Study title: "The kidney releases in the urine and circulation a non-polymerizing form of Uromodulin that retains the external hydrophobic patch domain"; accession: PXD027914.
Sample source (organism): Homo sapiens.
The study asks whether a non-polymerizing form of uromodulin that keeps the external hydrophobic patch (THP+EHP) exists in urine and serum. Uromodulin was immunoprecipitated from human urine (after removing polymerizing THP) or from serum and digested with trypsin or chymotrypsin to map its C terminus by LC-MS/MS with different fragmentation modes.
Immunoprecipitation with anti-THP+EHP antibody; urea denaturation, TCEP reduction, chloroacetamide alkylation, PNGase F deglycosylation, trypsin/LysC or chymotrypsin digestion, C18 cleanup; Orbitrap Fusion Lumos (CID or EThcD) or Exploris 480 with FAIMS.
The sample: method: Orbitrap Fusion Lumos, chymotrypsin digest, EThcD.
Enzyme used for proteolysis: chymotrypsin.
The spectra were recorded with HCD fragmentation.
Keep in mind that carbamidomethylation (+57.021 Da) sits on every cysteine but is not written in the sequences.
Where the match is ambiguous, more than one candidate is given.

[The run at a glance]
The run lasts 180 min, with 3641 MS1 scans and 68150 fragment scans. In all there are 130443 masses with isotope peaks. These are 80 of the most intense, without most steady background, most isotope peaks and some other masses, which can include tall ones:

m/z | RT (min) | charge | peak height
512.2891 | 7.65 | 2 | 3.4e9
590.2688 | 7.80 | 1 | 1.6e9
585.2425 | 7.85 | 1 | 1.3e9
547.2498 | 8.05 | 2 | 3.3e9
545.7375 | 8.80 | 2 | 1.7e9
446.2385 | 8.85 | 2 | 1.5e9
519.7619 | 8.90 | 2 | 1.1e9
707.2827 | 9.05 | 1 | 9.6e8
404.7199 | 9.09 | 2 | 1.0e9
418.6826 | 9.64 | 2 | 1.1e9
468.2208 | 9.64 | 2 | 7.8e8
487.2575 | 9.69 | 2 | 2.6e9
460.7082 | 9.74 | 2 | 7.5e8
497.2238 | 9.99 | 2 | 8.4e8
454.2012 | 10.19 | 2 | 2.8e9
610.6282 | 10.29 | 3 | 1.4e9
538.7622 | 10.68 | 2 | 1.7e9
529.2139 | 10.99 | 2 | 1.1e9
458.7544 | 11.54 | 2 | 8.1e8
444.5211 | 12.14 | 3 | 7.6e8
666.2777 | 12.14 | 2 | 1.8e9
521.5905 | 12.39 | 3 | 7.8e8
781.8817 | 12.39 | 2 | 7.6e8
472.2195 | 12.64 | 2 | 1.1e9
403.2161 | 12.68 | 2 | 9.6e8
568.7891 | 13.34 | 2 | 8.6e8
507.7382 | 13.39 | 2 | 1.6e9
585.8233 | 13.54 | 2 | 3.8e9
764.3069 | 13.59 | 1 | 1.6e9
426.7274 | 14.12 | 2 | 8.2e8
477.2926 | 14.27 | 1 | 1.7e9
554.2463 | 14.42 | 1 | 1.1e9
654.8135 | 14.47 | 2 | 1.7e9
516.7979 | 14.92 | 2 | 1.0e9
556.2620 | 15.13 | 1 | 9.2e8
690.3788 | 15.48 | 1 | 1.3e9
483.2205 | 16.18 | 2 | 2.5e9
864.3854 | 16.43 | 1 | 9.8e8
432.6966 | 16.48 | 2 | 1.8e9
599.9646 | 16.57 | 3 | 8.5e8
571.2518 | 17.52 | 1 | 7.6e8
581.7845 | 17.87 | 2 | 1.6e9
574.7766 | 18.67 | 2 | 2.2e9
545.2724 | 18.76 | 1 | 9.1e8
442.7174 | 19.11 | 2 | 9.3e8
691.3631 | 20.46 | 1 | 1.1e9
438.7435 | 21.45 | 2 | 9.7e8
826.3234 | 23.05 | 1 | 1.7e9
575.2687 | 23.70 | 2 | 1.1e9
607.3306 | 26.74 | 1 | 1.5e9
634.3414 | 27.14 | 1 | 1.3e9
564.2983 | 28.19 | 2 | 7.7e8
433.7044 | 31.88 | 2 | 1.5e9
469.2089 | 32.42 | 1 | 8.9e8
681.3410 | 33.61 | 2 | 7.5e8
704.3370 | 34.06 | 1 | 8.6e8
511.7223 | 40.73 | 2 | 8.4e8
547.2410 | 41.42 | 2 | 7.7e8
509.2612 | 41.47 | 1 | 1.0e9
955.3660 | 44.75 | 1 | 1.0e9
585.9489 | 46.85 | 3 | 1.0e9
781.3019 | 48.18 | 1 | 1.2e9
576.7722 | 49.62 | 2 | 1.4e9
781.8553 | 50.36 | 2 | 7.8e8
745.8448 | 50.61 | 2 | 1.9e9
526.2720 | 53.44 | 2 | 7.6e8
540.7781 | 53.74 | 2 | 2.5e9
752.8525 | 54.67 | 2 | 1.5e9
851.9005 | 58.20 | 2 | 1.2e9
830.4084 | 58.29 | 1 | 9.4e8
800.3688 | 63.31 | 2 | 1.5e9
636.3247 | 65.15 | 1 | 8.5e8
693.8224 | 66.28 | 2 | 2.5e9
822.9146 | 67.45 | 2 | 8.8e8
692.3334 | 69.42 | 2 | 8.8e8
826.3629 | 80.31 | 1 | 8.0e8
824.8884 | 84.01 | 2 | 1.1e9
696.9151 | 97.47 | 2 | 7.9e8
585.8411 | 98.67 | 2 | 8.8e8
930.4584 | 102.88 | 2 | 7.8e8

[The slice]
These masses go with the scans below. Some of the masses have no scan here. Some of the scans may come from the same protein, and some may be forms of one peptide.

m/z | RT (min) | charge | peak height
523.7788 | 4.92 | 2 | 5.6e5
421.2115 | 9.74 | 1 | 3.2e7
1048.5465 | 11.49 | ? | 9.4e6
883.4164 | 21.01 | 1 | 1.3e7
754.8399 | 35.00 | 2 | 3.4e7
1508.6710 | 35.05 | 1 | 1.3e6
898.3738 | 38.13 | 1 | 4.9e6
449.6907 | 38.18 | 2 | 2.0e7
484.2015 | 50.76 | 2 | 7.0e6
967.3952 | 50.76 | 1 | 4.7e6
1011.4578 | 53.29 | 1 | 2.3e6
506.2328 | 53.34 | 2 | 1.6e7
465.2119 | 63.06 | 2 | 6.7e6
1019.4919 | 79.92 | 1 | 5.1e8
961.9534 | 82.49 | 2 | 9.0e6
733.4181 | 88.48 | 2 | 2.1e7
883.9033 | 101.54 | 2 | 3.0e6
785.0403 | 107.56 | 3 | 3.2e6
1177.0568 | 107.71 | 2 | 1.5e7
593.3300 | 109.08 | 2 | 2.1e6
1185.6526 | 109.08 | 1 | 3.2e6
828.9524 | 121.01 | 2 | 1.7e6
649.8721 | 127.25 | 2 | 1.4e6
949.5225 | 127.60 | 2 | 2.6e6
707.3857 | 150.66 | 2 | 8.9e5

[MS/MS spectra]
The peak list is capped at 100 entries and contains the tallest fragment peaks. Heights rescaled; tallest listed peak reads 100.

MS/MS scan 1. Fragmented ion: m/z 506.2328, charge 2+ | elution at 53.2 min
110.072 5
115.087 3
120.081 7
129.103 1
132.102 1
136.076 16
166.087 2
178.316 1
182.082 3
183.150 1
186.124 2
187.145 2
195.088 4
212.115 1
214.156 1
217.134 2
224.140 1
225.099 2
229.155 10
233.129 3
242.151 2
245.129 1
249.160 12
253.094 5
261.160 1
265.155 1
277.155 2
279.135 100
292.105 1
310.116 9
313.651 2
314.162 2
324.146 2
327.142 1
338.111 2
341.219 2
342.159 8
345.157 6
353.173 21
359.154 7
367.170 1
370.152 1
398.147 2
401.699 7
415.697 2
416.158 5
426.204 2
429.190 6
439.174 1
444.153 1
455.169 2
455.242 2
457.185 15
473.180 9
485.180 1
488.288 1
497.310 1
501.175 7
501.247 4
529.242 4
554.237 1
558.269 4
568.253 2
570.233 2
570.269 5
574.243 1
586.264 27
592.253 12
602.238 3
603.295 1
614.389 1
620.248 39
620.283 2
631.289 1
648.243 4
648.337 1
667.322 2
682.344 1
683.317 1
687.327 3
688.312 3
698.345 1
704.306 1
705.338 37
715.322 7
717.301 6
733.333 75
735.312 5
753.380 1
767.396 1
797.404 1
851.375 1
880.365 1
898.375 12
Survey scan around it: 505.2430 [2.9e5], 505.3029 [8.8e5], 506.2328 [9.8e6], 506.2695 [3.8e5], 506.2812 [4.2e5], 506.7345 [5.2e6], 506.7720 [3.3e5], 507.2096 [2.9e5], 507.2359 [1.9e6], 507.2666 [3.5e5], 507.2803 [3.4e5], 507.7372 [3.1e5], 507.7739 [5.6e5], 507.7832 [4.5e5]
Peak identities:
mz,ion
182.082,y1
279.135,y2
426.204,y3
620.283,y5
735.312,y6
898.375,y7
277.155,b2
529.242,b4
586.264,b5
733.333,b6
367.170,b6++
415.697,b7++
717.301,y6-H2O
359.154,y6-H2O++
880.365,y7-H2O
568.253,b5-H2O
715.322,b6-H2O
249.160,a2
501.247,a4
558.269,a5
705.338,a6
195.088,HG internal
217.134,FP-CO internal
225.099,DH-CO internal
245.129,FP internal
253.094,DH internal
310.116,DHG internal
342.159,HGF internal
416.158,YDH internal
457.185,DHGF internal
473.180,YDHG internal
110.072,imm. H
120.081,imm. F
136.076,imm. Y
Proposed peptide: IYDHGFPY [0.99]

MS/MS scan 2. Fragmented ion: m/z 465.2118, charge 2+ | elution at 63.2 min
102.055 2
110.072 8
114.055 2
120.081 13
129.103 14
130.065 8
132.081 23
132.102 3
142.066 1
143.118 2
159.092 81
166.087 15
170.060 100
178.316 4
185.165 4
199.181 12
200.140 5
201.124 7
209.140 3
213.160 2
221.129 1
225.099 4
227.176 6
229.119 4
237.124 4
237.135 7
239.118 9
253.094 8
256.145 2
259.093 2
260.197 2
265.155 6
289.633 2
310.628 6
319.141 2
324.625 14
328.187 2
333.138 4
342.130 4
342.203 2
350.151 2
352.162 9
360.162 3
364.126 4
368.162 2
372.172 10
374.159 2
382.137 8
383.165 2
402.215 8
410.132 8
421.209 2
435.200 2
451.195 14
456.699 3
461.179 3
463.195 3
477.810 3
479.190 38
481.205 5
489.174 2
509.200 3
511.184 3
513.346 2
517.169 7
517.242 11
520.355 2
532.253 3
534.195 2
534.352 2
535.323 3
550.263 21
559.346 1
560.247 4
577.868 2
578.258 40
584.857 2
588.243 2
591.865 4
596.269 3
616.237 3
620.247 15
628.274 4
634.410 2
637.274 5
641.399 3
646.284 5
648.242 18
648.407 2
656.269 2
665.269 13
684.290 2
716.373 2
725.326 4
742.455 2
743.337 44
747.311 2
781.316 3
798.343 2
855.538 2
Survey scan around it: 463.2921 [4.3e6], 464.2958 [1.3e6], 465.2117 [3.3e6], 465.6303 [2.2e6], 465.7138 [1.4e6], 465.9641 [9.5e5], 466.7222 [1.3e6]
Peak identities:
mz,ion
166.087,y1
265.155,y2
402.215,y3
517.242,y4
646.284,y5
743.337,y6
372.172,y6++
665.269,b5
333.138,b5++
628.274,y5-H2O
725.326,y6-H2O
256.145,a2
637.274,a5
456.699,parent-NH3++
342.130,PED internal
352.162,DHV internal
364.126,EDH-H2O internal
382.137,EDH internal
479.190,PEDH internal
481.205,EDHV internal
578.258,PEDHV internal
102.055,imm. E
110.072,imm. H
120.081,imm. F
159.092,imm. W
Proposed peptide: WPEDHVF [0.99]

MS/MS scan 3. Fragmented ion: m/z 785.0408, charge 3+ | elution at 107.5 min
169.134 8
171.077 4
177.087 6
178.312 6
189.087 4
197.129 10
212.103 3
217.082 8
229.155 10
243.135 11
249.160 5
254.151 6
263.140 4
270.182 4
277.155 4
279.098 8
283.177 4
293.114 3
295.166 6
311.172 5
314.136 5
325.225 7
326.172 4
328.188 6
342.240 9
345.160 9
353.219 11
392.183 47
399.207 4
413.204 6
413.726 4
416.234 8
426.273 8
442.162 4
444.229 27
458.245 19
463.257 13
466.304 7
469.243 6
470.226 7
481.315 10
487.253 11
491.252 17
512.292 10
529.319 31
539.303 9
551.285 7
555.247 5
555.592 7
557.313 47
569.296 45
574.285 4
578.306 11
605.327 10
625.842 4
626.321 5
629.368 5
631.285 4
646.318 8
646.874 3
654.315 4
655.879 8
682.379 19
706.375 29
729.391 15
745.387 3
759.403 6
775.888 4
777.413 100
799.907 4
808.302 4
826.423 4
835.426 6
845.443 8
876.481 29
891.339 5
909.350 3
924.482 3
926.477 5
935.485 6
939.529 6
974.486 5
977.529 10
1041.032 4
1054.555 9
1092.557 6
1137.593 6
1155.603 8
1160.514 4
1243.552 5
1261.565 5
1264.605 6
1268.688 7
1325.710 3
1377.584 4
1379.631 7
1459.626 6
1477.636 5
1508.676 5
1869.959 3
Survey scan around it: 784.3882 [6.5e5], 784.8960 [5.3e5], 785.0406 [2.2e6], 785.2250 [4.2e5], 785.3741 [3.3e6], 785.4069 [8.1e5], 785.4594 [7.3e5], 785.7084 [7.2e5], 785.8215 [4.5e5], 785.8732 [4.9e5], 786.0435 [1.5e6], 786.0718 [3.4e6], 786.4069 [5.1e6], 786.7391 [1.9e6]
Peak identities:
mz,ion
605.327,y5
706.375,y6
777.413,y7
876.481,y8
977.529,y9
1092.557,y10
1264.605,y12
1379.631,y13
1508.676,y14
217.082,b2
314.136,b3
413.204,b4
470.226,b5
569.296,b6
682.379,b7
845.443,b8
974.486,b9
1261.565,b12
1477.636,b14
243.135,y2-H2O
759.403,y7-H2O
551.285,b6-H2O
1243.552,b12-H2O
1459.626,b14-H2O
189.087,a2
254.151,PVG internal
270.182,GVL internal
353.219,PVGV internal
466.304,PVGVL internal
629.368,PVGVLY internal
Proposed peptide: TDPVGVLYEDGDDTVATRSTEL [0.99]

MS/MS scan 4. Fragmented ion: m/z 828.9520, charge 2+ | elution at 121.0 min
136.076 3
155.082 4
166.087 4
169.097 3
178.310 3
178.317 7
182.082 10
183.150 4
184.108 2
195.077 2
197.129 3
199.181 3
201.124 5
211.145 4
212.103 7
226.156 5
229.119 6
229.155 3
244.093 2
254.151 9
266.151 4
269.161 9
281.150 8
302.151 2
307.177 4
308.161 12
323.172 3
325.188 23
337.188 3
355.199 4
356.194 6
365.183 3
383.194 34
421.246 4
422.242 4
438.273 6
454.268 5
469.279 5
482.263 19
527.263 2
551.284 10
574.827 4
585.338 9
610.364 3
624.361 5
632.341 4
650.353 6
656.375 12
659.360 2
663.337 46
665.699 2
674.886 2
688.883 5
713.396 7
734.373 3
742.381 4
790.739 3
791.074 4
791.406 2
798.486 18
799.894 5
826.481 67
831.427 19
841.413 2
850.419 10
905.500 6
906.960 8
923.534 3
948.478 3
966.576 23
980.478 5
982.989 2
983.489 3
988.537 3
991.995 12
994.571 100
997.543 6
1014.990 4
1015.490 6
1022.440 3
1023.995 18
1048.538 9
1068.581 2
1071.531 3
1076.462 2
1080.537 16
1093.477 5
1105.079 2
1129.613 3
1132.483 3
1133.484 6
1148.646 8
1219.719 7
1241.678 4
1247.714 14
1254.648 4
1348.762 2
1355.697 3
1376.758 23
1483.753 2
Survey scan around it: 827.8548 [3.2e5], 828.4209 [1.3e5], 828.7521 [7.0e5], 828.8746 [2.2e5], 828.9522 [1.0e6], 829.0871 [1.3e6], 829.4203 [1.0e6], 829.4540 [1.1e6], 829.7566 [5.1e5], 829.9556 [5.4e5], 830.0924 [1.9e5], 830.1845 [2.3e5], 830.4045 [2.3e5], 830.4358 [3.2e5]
Peak identities:
mz,ion
182.082,y1
281.150,y2
663.337,y6
734.373,y7
831.427,y8
585.338,b5
656.375,b6
713.396,b7
826.481,b8
923.534,b9
994.571,b10
1148.646,b12
574.827,b12++
1247.714,b13
624.361,b13++
1376.758,b14
688.883,b14++
798.486,a8
966.576,a10
1219.719,a13
1348.762,a14
155.082,PG internal
169.097,PA internal
183.150,LP-CO internal
201.124,DL-CO internal
211.145,LP internal
229.119,DL internal
254.151,PGV internal
266.151,PAP internal
323.172,PAPG internal
325.188,APGV internal
383.194,PGVE internal
422.242,PAPGV internal
482.263,PGVEV internal
551.284,PAPGVE internal
136.076,imm. Y
Proposed peptide: SRDLLAGLPAPGVEVY [0.99]

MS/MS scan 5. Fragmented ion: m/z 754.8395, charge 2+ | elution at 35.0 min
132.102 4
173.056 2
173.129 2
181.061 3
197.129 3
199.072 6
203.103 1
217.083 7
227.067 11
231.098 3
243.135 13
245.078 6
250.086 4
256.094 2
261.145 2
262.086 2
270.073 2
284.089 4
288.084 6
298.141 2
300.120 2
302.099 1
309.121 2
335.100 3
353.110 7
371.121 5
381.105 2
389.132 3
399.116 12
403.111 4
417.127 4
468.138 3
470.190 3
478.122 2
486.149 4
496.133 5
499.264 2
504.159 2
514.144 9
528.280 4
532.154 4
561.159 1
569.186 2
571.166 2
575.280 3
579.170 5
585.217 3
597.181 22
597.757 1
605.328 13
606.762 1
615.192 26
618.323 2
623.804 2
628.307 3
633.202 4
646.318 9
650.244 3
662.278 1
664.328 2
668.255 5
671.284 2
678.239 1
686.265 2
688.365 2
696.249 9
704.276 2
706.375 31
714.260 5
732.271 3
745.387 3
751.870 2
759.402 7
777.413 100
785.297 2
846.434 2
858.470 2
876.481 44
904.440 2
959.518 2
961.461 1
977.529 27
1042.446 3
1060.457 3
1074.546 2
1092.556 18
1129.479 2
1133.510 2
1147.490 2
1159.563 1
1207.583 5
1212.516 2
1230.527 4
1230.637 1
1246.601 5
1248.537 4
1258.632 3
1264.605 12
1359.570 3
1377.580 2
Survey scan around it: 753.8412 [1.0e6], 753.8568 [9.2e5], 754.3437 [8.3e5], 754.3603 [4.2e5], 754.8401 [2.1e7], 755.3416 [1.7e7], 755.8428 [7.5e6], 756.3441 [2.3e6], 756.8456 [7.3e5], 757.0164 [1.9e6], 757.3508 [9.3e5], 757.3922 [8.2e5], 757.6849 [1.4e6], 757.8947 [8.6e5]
Compared with scan 3, this peptide measures about 844.44 Da lighter. Recurring here: that scan's y5, y6, y7, y8, y9, y10 and y12. Moved by the same mass: that scan's b12 to 417.127 (b4 here), b14 to 633.202 (b6 here).
Peak identities:
mz,ion
132.102,y1
261.145,y2
605.328,y5
706.375,y6
777.413,y7
876.481,y8
977.529,y9
1092.556,y10
1207.583,y11
1264.605,y12
245.078,b2
302.099,b3
417.127,b4
532.154,b5
633.202,b6
732.271,b7
1060.457,b10
1147.490,b11
1248.537,b12
1377.580,b13
243.135,y2-H2O
688.365,y6-H2O
759.402,y7-H2O
858.470,y8-H2O
959.518,y9-H2O
1074.546,y10-H2O
1246.601,y12-H2O
623.804,y12-H2O++
227.067,b2-H2O
284.089,b3-H2O
399.116,b4-H2O
514.144,b5-H2O
615.192,b6-H2O
714.260,b7-H2O
785.297,b8-H2O
1042.446,b10-H2O
1129.479,b11-H2O
1230.527,b12-H2O
1359.570,b13-H2O
217.083,a2
389.132,a4
504.159,a5
704.276,a7
173.056,DG internal
203.103,TE-CO internal
231.098,TE internal
288.084,DGD internal
403.111,DGDD internal
Proposed peptide: EDGDDTVATRSTEL [0.99]

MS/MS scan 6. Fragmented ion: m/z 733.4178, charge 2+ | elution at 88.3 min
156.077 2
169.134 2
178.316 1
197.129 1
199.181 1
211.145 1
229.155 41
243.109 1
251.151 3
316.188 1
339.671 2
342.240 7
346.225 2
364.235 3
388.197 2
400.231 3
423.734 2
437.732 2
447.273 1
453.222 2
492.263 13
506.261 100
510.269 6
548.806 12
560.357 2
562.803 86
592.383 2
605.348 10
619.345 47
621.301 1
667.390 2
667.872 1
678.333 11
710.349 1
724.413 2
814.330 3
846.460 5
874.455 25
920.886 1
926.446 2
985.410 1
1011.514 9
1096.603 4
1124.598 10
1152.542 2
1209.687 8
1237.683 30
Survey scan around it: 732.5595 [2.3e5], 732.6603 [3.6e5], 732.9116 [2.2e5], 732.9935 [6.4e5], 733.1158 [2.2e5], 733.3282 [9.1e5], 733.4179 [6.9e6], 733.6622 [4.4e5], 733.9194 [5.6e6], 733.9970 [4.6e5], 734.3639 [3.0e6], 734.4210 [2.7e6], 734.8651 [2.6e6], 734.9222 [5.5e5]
Peak identities:
mz,ion
229.155,y2
342.240,y3
592.383,y5
453.222,b4
678.333,b6
339.671,b6++
388.197,b7++
874.455,b8
437.732,b8++
1011.514,b9
506.261,b9++
1124.598,b10
562.803,b10++
1237.683,b11
619.345,b11++
667.872,b12++
211.145,y2-H2O
846.460,a8
1096.603,a10
1209.687,a11
724.413,parent-H2O++
169.134,PV-CO internal
197.129,PV internal
251.151,HL internal
364.235,HLL internal
447.273,PVHL internal
560.357,PVHLL internal
Proposed peptide: (pyro)-QGRQPQPVHLLPL [0.99]

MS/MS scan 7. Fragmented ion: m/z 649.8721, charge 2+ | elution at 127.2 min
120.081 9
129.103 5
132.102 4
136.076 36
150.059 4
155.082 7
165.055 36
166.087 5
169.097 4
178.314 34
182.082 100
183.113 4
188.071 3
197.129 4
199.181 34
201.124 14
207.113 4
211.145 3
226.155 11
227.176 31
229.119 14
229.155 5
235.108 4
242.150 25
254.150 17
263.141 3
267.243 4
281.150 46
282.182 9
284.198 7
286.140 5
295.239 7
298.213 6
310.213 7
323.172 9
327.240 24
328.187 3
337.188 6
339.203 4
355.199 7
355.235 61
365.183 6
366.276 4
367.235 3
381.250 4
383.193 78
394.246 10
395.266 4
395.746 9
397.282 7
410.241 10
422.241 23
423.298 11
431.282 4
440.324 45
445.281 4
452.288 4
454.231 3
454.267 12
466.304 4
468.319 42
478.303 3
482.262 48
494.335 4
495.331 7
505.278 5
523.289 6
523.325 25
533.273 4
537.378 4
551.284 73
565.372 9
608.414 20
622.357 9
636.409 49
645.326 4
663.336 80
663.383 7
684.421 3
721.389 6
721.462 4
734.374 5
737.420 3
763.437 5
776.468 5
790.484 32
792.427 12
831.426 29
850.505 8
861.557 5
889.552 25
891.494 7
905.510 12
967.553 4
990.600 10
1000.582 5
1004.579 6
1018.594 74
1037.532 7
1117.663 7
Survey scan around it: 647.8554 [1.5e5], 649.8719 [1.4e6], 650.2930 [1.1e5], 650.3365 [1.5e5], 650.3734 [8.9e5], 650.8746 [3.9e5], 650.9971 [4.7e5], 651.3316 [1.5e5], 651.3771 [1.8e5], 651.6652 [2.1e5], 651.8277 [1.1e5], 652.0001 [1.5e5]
Compared with scan 4, the neutral mass is about 358.16 Da lighter. The peaks in common include that scan's y1, y2, y6, y7 and y8. Shifted by that mass: scan 4's b5 to 227.176 (b2 here), b6 to 298.213 (b3 here), b7 to 355.235 (b4 here), b8 to 468.319 (b5 here), b9 to 565.372 (b6 here).
Peak identities:
mz,ion
182.082,y1
281.150,y2
663.336,y6
734.374,y7
831.426,y8
227.176,b2
298.213,b3
355.235,b4
468.319,b5
565.372,b6
636.409,b7
790.484,b9
889.552,b10
1018.594,b11
1117.663,b12
263.141,y2-H2O
645.326,y6-H2O
1000.582,b11-H2O
199.181,a2
327.240,a4
440.324,a5
537.378,a6
608.414,a7
861.557,a10
990.600,a11
155.082,PG internal
169.097,PA internal
201.124,VE-CO internal
211.145,LP internal
229.119,VE internal
242.150,LAG internal
254.150,PGV internal
282.182,LPA internal
286.140,GVE internal
323.172,PAPG internal
328.187,VEV internal
339.203,AGLP internal
383.193,PGVE internal
422.241,PAPGV internal
482.262,PGVEV internal
551.284,PAPGVE internal
136.076,imm. Y
Proposed peptide: LLAGLPAPGVEVY [0.99]

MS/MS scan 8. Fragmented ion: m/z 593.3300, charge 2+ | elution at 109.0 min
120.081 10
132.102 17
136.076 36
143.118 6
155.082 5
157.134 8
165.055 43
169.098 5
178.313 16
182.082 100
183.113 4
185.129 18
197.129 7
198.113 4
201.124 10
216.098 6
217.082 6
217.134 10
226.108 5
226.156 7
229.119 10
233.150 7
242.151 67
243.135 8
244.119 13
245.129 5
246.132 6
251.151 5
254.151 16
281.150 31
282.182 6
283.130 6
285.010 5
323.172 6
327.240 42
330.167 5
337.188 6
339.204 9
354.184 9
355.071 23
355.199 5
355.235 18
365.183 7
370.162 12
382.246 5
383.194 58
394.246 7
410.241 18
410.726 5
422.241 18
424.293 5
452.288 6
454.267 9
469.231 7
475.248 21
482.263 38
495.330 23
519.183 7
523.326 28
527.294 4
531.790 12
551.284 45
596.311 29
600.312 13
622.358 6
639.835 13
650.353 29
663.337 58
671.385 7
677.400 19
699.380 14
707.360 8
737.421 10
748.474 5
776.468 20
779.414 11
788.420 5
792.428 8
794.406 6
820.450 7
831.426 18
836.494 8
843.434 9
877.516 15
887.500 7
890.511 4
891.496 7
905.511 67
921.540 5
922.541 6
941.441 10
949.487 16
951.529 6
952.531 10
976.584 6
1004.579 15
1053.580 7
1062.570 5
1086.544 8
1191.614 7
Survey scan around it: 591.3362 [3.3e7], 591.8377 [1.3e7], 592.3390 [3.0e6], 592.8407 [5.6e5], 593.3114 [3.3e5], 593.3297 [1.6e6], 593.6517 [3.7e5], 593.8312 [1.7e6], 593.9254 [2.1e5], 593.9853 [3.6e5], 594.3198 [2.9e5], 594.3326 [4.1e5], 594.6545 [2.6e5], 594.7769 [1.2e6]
Relative to scan 7, the neutral mass is about 113.08 Da lighter. The peaks in common include scan 7's y1, y2, y6 and y8. Moved by the same mass: scan 7's b3 to 185.129 (b2 here), b4 to 242.151 (b3 here), b5 to 355.235 (b4 here), b6 to 452.288 (b5 here), b7 to 523.326 (b6 here).
Peak identities:
mz,ion
182.082,y1
281.150,y2
663.337,y6
831.426,y8
185.129,b2
242.151,b3
355.235,b4
452.288,b5
523.326,b6
677.400,b8
776.468,b9
905.511,b10
1004.579,b11
887.500,b10-H2O
157.134,a2
327.240,a4
424.293,a5
495.330,a6
748.474,a9
877.516,a10
976.584,a11
254.151,PGV internal
282.182,LPA internal
323.172,PAPG internal
339.204,AGLP internal
383.194,PGVE internal
422.241,PAPGV internal
482.263,PGVEV internal
551.284,PAPGVE internal
136.076,imm. Y
Proposed peptide: LAGLPAPGVEVY [0.99]
Looks chimeric with: RHGVQELEIELQSQL (3+), giving y1 132.102, b6 707.360, b7 820.450, b8 949.487, b9 1062.570, b10 1191.614

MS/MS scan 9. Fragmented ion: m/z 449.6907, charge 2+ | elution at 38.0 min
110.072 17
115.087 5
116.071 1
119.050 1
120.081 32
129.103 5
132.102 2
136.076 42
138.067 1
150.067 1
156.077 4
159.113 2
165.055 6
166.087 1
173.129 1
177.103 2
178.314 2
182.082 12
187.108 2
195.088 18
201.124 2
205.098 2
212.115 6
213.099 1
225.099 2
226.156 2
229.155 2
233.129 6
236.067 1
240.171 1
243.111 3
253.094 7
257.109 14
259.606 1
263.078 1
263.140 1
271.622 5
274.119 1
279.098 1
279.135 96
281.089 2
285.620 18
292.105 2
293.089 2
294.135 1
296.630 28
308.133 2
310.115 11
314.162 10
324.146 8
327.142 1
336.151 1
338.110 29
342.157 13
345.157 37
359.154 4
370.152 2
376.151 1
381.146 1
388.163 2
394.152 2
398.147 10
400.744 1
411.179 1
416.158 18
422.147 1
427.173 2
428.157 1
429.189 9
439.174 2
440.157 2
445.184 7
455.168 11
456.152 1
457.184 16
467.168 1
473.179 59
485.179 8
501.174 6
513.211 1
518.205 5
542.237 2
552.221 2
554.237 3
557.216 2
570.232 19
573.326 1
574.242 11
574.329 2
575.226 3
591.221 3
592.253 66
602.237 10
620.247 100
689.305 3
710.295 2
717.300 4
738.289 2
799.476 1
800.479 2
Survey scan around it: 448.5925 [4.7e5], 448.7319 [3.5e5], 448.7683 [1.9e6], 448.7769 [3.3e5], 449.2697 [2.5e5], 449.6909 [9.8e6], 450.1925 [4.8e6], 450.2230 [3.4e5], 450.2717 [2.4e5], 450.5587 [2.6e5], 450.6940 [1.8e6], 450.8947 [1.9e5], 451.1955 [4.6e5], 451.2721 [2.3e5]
Against scan 1, this peptide measures about 113.08 Da lighter. Recurring here: that scan's y1 and y2. Shifted by that mass, divided by the ion's charge: that scan's b4 to 416.158 (b3 here), b5 to 473.179 (b4 here), b6 to 620.247 (b5 here), b7++ to 359.154 (b6++ here).
Peak identities:
mz,ion
182.082,y1
279.135,y2
279.098,b2
416.158,b3
473.179,b4
620.247,b5
717.300,b6
359.154,b6++
398.147,b3-H2O
455.168,b4-H2O
602.237,b5-H2O
388.163,a3
445.184,a4
592.253,a5
689.305,a6
177.103,GF-CO internal
195.088,HG internal
205.098,GF internal
225.099,DH-CO internal
253.094,DH internal
310.115,DHG internal
342.157,HGF internal
457.184,DHGF internal
110.072,imm. H
120.081,imm. F
136.076,imm. Y
Proposed peptide: YDHGFPY [0.98]

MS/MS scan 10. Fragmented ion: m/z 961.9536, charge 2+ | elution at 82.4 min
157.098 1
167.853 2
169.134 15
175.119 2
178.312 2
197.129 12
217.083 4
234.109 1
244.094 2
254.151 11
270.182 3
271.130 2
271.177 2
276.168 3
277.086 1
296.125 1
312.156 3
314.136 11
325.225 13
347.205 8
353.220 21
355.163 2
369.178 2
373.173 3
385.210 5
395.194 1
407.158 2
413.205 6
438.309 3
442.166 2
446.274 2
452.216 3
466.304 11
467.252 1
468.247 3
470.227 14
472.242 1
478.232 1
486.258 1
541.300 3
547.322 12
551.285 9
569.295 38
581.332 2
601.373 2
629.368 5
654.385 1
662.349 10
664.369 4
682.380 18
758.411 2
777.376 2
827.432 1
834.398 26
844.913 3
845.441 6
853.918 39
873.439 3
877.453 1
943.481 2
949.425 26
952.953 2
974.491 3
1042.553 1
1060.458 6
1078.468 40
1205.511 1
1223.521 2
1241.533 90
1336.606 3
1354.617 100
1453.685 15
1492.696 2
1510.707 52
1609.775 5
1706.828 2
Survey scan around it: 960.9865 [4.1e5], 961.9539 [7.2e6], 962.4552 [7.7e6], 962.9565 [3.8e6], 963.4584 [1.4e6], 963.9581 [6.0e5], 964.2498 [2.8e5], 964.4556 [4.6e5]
Relative to scan 3, this peptide measures about 430.21 Da lighter. The peaks in common include that scan's b2, b3, b4, b5, b6, b7, b8 and b9. Shifted by that mass: that scan's y5 to 175.119 (y1 here), y6 to 276.168 (y2 here), y7 to 347.205 (y3 here), y8 to 446.274 (y4 here), y9 to 547.322 (y5 here).
Peak identities:
mz,ion
175.119,y1
276.168,y2
347.205,y3
446.274,y4
547.322,y5
662.349,y6
777.376,y7
834.398,y8
949.425,y9
1078.468,y10
1241.533,y11
1354.617,y12
1453.685,y13
1510.707,y14
1609.775,y15
1706.828,y16
853.918,y16++
217.083,b2
314.136,b3
413.205,b4
470.227,b5
569.295,b6
682.380,b7
845.441,b8
974.491,b9
1060.458,y10-H2O
1223.521,y11-H2O
1336.606,y12-H2O
1492.696,y14-H2O
844.913,y16-H2O++
296.125,b3-H2O
395.194,b4-H2O
452.216,b5-H2O
551.285,b6-H2O
664.369,b7-H2O
827.432,b8-H2O
385.210,a4
541.300,a6
654.385,a7
952.953,parent-H2O++
157.098,VG internal
169.134,PV-CO internal
197.129,PV internal
254.151,PVG internal
270.182,GVL internal
312.156,DPV internal
353.220,PVGV internal
369.178,DPVG internal
466.304,PVGVL internal
629.368,PVGVLY internal
Proposed peptide: TDPVGVLYEDGDDTVATR [0.99]

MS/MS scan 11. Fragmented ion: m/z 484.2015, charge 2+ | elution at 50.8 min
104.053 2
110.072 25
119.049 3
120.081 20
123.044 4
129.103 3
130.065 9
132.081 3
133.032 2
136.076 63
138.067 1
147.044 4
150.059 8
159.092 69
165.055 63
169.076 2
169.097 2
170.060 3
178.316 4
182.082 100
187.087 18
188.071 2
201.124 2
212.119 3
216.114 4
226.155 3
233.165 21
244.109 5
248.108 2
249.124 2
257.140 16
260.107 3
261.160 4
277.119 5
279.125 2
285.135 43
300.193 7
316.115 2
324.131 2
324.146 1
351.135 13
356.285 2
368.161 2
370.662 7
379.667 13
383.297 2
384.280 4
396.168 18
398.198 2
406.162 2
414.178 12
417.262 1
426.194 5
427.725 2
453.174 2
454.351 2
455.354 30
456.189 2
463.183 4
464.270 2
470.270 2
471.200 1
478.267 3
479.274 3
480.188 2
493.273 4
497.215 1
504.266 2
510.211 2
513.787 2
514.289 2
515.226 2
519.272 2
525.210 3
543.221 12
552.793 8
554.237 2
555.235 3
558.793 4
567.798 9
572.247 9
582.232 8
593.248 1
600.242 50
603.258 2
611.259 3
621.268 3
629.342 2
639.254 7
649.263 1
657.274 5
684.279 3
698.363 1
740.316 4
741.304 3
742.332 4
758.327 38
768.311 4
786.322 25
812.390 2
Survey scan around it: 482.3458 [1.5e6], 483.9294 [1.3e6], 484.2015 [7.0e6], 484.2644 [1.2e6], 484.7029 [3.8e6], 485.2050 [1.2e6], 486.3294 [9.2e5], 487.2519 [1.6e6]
Peak identities:
mz,ion
182.082,y1
368.161,y2
285.135,b2
414.178,b3
543.221,b4
600.242,b5
786.322,b6
396.168,b3-H2O
525.210,b4-H2O
582.232,b5-H2O
768.311,b6-H2O
257.140,a2
515.226,a4
572.247,a5
758.327,a6
216.114,GW-CO internal
244.109,GW internal
249.124,FE-CO internal
277.119,FE internal
316.115,EEG internal
406.162,FEE internal
463.183,FEEG internal
110.072,imm. H
120.081,imm. F
136.076,imm. Y
159.092,imm. W
Proposed peptide: HFEEGWY [0.85]

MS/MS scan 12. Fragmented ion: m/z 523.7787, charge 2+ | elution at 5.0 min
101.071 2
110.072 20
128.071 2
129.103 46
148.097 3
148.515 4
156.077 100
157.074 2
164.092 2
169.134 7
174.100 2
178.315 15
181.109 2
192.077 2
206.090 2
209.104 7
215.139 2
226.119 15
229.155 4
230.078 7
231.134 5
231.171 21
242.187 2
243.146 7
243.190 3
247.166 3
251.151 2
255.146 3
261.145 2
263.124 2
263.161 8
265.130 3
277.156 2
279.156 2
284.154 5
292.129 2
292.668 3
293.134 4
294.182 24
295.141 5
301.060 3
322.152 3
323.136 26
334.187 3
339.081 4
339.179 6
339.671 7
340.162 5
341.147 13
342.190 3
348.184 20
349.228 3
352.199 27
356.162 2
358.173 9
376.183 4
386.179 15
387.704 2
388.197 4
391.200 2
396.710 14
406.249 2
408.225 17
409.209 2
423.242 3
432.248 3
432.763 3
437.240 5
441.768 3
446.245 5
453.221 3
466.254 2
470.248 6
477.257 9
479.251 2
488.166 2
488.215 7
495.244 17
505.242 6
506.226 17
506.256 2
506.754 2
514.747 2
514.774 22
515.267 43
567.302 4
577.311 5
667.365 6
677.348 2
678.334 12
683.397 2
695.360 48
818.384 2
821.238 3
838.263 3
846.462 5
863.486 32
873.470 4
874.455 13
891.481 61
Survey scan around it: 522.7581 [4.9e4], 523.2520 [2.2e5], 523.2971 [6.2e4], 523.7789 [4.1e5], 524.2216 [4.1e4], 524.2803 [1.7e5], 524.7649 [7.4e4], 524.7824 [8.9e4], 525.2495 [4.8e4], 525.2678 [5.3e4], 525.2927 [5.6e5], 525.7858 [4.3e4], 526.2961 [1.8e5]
Peak identities:
mz,ion
156.077,y1
255.146,y2
352.199,y3
577.311,y5
342.190,b3
470.248,b4
567.302,b5
284.154,b5++
695.360,b6
348.184,b6++
396.710,b7++
891.481,b8
446.245,b8++
334.187,y3-H2O
453.221,b4-NH3
677.348,b6-H2O
678.334,b6-NH3
339.179,b6-H2O++
339.671,b6-NH3++
387.704,b7-H2O++
388.197,b7-NH3++
873.470,b8-H2O
874.455,b8-NH3
437.240,b8-H2O++
101.071,a1
667.365,a6
863.486,a8
514.774,parent-H2O++
515.267,parent-NH3++
226.119,QP internal
110.072,imm. H
Proposed peptide: QGRQPQPVH [0.99]

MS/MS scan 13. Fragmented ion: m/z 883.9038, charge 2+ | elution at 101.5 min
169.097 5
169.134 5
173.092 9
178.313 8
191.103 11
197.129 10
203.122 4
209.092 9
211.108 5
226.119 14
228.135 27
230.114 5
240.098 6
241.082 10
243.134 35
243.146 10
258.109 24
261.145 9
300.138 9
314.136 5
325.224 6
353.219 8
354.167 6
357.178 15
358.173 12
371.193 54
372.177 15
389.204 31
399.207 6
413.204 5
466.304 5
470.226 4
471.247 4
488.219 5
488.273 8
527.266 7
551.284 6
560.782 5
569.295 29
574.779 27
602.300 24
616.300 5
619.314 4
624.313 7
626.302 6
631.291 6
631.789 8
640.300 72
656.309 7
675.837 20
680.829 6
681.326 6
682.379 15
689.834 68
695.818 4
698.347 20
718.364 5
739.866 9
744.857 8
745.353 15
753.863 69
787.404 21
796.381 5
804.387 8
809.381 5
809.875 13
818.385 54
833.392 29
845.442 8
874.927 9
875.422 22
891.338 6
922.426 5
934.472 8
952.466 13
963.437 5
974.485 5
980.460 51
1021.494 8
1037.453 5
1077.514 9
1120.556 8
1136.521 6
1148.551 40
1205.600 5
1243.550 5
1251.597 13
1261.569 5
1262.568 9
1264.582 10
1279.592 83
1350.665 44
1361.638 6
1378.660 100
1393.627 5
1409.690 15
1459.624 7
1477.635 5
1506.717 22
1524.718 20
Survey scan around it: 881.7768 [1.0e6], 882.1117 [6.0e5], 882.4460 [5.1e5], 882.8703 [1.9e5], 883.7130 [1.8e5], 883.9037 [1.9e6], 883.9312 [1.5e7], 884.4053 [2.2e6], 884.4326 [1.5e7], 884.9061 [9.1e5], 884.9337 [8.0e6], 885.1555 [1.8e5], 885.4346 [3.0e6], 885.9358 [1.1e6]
Against scan 10, the neutral mass is about 156.10 Da lighter. Shared peaks include that scan's b3, b4, b5, b6, b7, b8 and b9. Moved by the same mass: that scan's y3 to 191.103 (y2 here).
Peak identities:
mz,ion
191.103,y2
314.136,b3
413.204,b4
470.226,b5
569.295,b6
682.379,b7
845.442,b8
974.485,b9
1261.569,b12
1477.635,b14
173.092,y2-H2O
551.284,b6-H2O
1243.550,b12-H2O
1459.624,b14-H2O
Proposed peptide: TDPVGVLYEDGDDTVAT [0.90]

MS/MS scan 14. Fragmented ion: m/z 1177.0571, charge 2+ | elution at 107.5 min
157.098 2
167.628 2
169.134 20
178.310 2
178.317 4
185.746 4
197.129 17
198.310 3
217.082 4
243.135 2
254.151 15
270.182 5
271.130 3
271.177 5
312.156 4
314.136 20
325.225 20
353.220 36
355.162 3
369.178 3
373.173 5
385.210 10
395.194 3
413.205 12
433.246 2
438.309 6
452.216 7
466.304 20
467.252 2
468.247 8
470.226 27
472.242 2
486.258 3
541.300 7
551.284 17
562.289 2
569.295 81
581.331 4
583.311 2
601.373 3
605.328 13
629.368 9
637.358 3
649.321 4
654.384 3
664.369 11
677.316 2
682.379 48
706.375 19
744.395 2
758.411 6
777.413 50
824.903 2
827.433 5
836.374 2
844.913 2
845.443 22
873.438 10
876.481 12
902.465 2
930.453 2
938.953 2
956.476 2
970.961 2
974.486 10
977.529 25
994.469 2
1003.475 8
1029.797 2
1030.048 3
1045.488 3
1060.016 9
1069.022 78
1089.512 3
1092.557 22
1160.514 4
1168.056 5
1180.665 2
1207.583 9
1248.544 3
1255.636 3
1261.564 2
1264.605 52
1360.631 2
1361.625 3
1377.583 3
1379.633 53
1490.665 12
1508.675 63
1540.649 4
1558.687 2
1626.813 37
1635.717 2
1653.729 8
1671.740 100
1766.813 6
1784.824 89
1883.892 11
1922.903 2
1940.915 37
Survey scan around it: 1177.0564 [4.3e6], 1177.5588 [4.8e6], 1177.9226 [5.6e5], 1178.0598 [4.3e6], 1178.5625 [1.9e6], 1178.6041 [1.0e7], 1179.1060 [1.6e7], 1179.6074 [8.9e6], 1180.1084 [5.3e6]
The same neutral mass as scan 3, at another charge and at about the same time. Shared peaks include that scan's y6, y7, y8, y9, y10, y12, y13 and y14.
Peak identities:
mz,ion
605.328,y5
706.375,y6
777.413,y7
876.481,y8
977.529,y9
1092.557,y10
1207.583,y11
1264.605,y12
1379.633,y13
1508.675,y14
1671.740,y15
836.374,y15++
1784.824,y16
1883.892,y17
1940.915,y18
970.961,y18++
1069.022,y20++
217.082,b2
314.136,b3
413.205,b4
470.226,b5
569.295,b6
682.379,b7
845.443,b8
974.486,b9
1089.512,b10
1261.564,b12
243.135,y2-H2O
1361.625,y13-H2O
1490.665,y14-H2O
1653.729,y15-H2O
1766.813,y16-H2O
1922.903,y18-H2O
1060.016,y20-H2O++
395.194,b4-H2O
452.216,b5-H2O
551.284,b6-H2O
664.369,b7-H2O
827.433,b8-H2O
956.476,b9-H2O
1558.687,b15-H2O
385.210,a4
541.300,a6
654.384,a7
1168.056,parent-H2O++
157.098,VG internal
169.134,PV-CO internal
197.129,PV internal
254.151,PVG internal
270.182,GVL internal
312.156,DPV internal
353.220,PVGV internal
369.178,DPVG internal
433.246,GVLY internal
466.304,PVGVL internal
629.368,PVGVLY internal
Proposed peptide: TDPVGVLYEDGDDTVATRSTEL [0.99]

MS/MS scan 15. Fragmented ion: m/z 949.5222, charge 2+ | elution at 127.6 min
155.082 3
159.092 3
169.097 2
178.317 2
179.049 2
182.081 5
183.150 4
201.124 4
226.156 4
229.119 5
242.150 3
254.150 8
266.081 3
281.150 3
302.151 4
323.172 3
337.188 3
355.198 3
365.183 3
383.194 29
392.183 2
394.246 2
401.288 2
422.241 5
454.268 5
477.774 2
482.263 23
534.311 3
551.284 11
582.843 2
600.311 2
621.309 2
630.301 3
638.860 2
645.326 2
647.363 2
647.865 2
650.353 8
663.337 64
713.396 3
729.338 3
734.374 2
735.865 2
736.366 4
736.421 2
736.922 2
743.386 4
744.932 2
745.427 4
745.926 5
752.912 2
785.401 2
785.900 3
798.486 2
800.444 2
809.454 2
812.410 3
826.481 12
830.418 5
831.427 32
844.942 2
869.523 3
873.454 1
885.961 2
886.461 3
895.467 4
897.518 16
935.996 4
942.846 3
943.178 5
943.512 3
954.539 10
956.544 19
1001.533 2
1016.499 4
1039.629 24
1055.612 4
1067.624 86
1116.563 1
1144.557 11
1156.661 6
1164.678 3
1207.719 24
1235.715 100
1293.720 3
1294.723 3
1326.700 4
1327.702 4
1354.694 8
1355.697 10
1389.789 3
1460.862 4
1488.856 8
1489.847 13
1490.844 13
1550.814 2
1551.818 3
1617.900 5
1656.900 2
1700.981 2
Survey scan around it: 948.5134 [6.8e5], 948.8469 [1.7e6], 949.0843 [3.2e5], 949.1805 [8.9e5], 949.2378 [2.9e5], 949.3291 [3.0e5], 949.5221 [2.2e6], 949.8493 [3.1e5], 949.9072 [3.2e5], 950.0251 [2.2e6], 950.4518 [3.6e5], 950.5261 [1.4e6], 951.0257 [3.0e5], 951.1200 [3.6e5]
Compared with scan 4, this peptide measures about 241.14 Da heavier. Shared peaks include that scan's y1, y2, y6, y7 and y8. Shifted by that mass: that scan's b5 to 826.481 (b7 here), b6 to 897.518 (b8 here), b7 to 954.539 (b9 here), b8 to 1067.624 (b10 here), b9 to 1164.678 (b11 here).
Peak identities:
mz,ion
182.081,y1
281.150,y2
663.337,y6
734.374,y7
831.427,y8
1001.533,y10
1656.900,y16
242.150,b2
600.311,b5
713.396,b6
826.481,b7
897.518,b8
954.539,b9
477.774,b9++
1067.624,b10
534.311,b10++
1164.678,b11
582.843,b11++
1235.715,b12
1389.789,b14
1488.856,b15
744.932,b15++
1617.900,b16
809.454,b16++
392.183,y3-H2O
645.326,y6-H2O
736.421,b15-NH3++
800.444,b16-H2O++
798.486,a7
869.523,a8
1039.629,a10
1207.719,a12
1460.862,a15
155.082,PG internal
169.097,PA internal
201.124,DL-CO internal
229.119,DL internal
254.150,PGV internal
323.172,PAPG internal
383.194,PGVE internal
422.241,PAPGV internal
482.263,PGVEV internal
551.284,PAPGVE internal
736.922,b15-NH3++ isotope
1489.847,b15 isotope
1490.844,b15 2nd isotope
Proposed peptide: LQSRDLLAGLPAPGVEVY [0.99]

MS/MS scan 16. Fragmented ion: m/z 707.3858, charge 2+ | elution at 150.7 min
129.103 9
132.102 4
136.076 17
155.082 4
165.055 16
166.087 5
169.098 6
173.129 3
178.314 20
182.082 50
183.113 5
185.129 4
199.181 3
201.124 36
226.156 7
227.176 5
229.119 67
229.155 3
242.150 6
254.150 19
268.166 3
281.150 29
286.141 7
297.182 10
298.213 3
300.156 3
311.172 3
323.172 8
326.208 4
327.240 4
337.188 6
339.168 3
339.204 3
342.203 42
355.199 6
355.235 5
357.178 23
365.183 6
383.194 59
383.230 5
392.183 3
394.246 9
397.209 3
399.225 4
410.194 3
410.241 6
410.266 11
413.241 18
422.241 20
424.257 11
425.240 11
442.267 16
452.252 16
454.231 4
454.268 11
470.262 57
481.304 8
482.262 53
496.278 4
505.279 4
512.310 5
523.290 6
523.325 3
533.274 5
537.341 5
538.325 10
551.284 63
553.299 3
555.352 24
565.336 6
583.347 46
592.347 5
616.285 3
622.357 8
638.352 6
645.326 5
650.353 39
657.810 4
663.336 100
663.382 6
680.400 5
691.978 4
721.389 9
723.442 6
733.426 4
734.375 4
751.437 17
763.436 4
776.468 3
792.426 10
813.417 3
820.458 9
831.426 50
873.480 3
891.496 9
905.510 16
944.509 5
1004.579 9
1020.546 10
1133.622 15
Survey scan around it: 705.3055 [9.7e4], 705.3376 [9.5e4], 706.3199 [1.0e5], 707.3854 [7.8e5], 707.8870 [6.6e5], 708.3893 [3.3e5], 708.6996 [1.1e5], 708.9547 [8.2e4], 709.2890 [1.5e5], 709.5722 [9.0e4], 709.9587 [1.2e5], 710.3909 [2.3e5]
Compared with scan 7, the neutral mass is about 115.03 Da heavier. Shared peaks include scan 7's y1, y2, y6, y7 and y8. Shifted by that mass: that scan's b2 to 342.203 (b3 here), b3 to 413.241 (b4 here), b4 to 470.262 (b5 here), b5 to 583.347 (b6 here), b6 to 680.400 (b7 here).
Peak identities:
mz,ion
182.082,y1
281.150,y2
410.194,y3
663.336,y6
734.375,y7
831.426,y8
944.509,y9
229.119,b2
342.203,b3
413.241,b4
470.262,b5
583.347,b6
680.400,b7
751.437,b8
905.510,b10
1004.579,b11
1133.622,b12
392.183,y3-H2O
645.326,y6-H2O
813.417,y8-H2O
452.252,b5-H2O
565.336,b6-H2O
733.426,b8-H2O
201.124,a2
442.267,a5
555.352,a6
723.442,a8
155.082,PG internal
169.098,PA internal
185.129,LA internal
199.181,LL-CO internal
227.176,LL internal
242.150,LAG internal
254.150,PGV internal
268.166,GLP internal
286.141,GVE internal
298.213,LLA internal
323.172,PAPG internal
339.204,AGLP internal
355.235,LLAG internal
383.194,PGVE internal
422.241,PAPGV internal
482.262,PGVEV internal
551.284,PAPGVE internal
136.076,imm. Y
Proposed peptide: DLLAGLPAPGVEVY [0.99]

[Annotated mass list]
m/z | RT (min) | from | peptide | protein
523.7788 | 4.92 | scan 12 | QGRQPQPVH | LCAT
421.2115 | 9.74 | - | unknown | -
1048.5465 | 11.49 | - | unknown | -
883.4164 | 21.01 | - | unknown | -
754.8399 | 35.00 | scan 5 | EDGDDTVATRSTEL | LCAT
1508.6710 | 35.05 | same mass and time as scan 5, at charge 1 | EDGDDTVATRSTEL | LCAT
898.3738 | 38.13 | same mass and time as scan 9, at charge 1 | YDHGFPY | LCAT
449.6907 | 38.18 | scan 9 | YDHGFPY | LCAT
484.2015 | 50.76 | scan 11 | HFEEGWY | LCAT
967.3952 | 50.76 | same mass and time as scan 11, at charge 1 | HFEEGWY | LCAT
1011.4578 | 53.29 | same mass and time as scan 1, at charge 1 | IYDHGFPY | LCAT
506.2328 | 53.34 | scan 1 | IYDHGFPY | LCAT
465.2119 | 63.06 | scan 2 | WPEDHVF | LCAT
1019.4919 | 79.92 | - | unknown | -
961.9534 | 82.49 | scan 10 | TDPVGVLYEDGDDTVATR | LCAT
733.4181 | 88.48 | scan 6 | (pyro)-QGRQPQPVHLLPL | LCAT
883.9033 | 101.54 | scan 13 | TDPVGVLYEDGDDTVAT | LCAT
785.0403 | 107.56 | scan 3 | TDPVGVLYEDGDDTVATRSTEL | LCAT
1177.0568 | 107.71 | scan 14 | TDPVGVLYEDGDDTVATRSTEL | LCAT
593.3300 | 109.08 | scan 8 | LAGLPAPGVEVY | LCAT
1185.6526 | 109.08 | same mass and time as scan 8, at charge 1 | LAGLPAPGVEVY | LCAT
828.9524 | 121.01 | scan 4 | SRDLLAGLPAPGVEVY | LCAT
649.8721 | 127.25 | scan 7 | LLAGLPAPGVEVY | LCAT
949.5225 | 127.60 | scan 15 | LQSRDLLAGLPAPGVEVY | LCAT
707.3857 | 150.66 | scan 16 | DLLAGLPAPGVEVY | LCAT

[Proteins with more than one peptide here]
- Scans 1, 2, 3, 4, 5, 6, 7, 8, 9, 10, 11, 12, 13, 14, 15 and 16: 15 peptides of Phosphatidylcholine-sterol acyltransferase (LCAT, P04180). These scans cover residues 283-289, 310-316, 319-336, 350-379 and 384-396 of its 440 residues.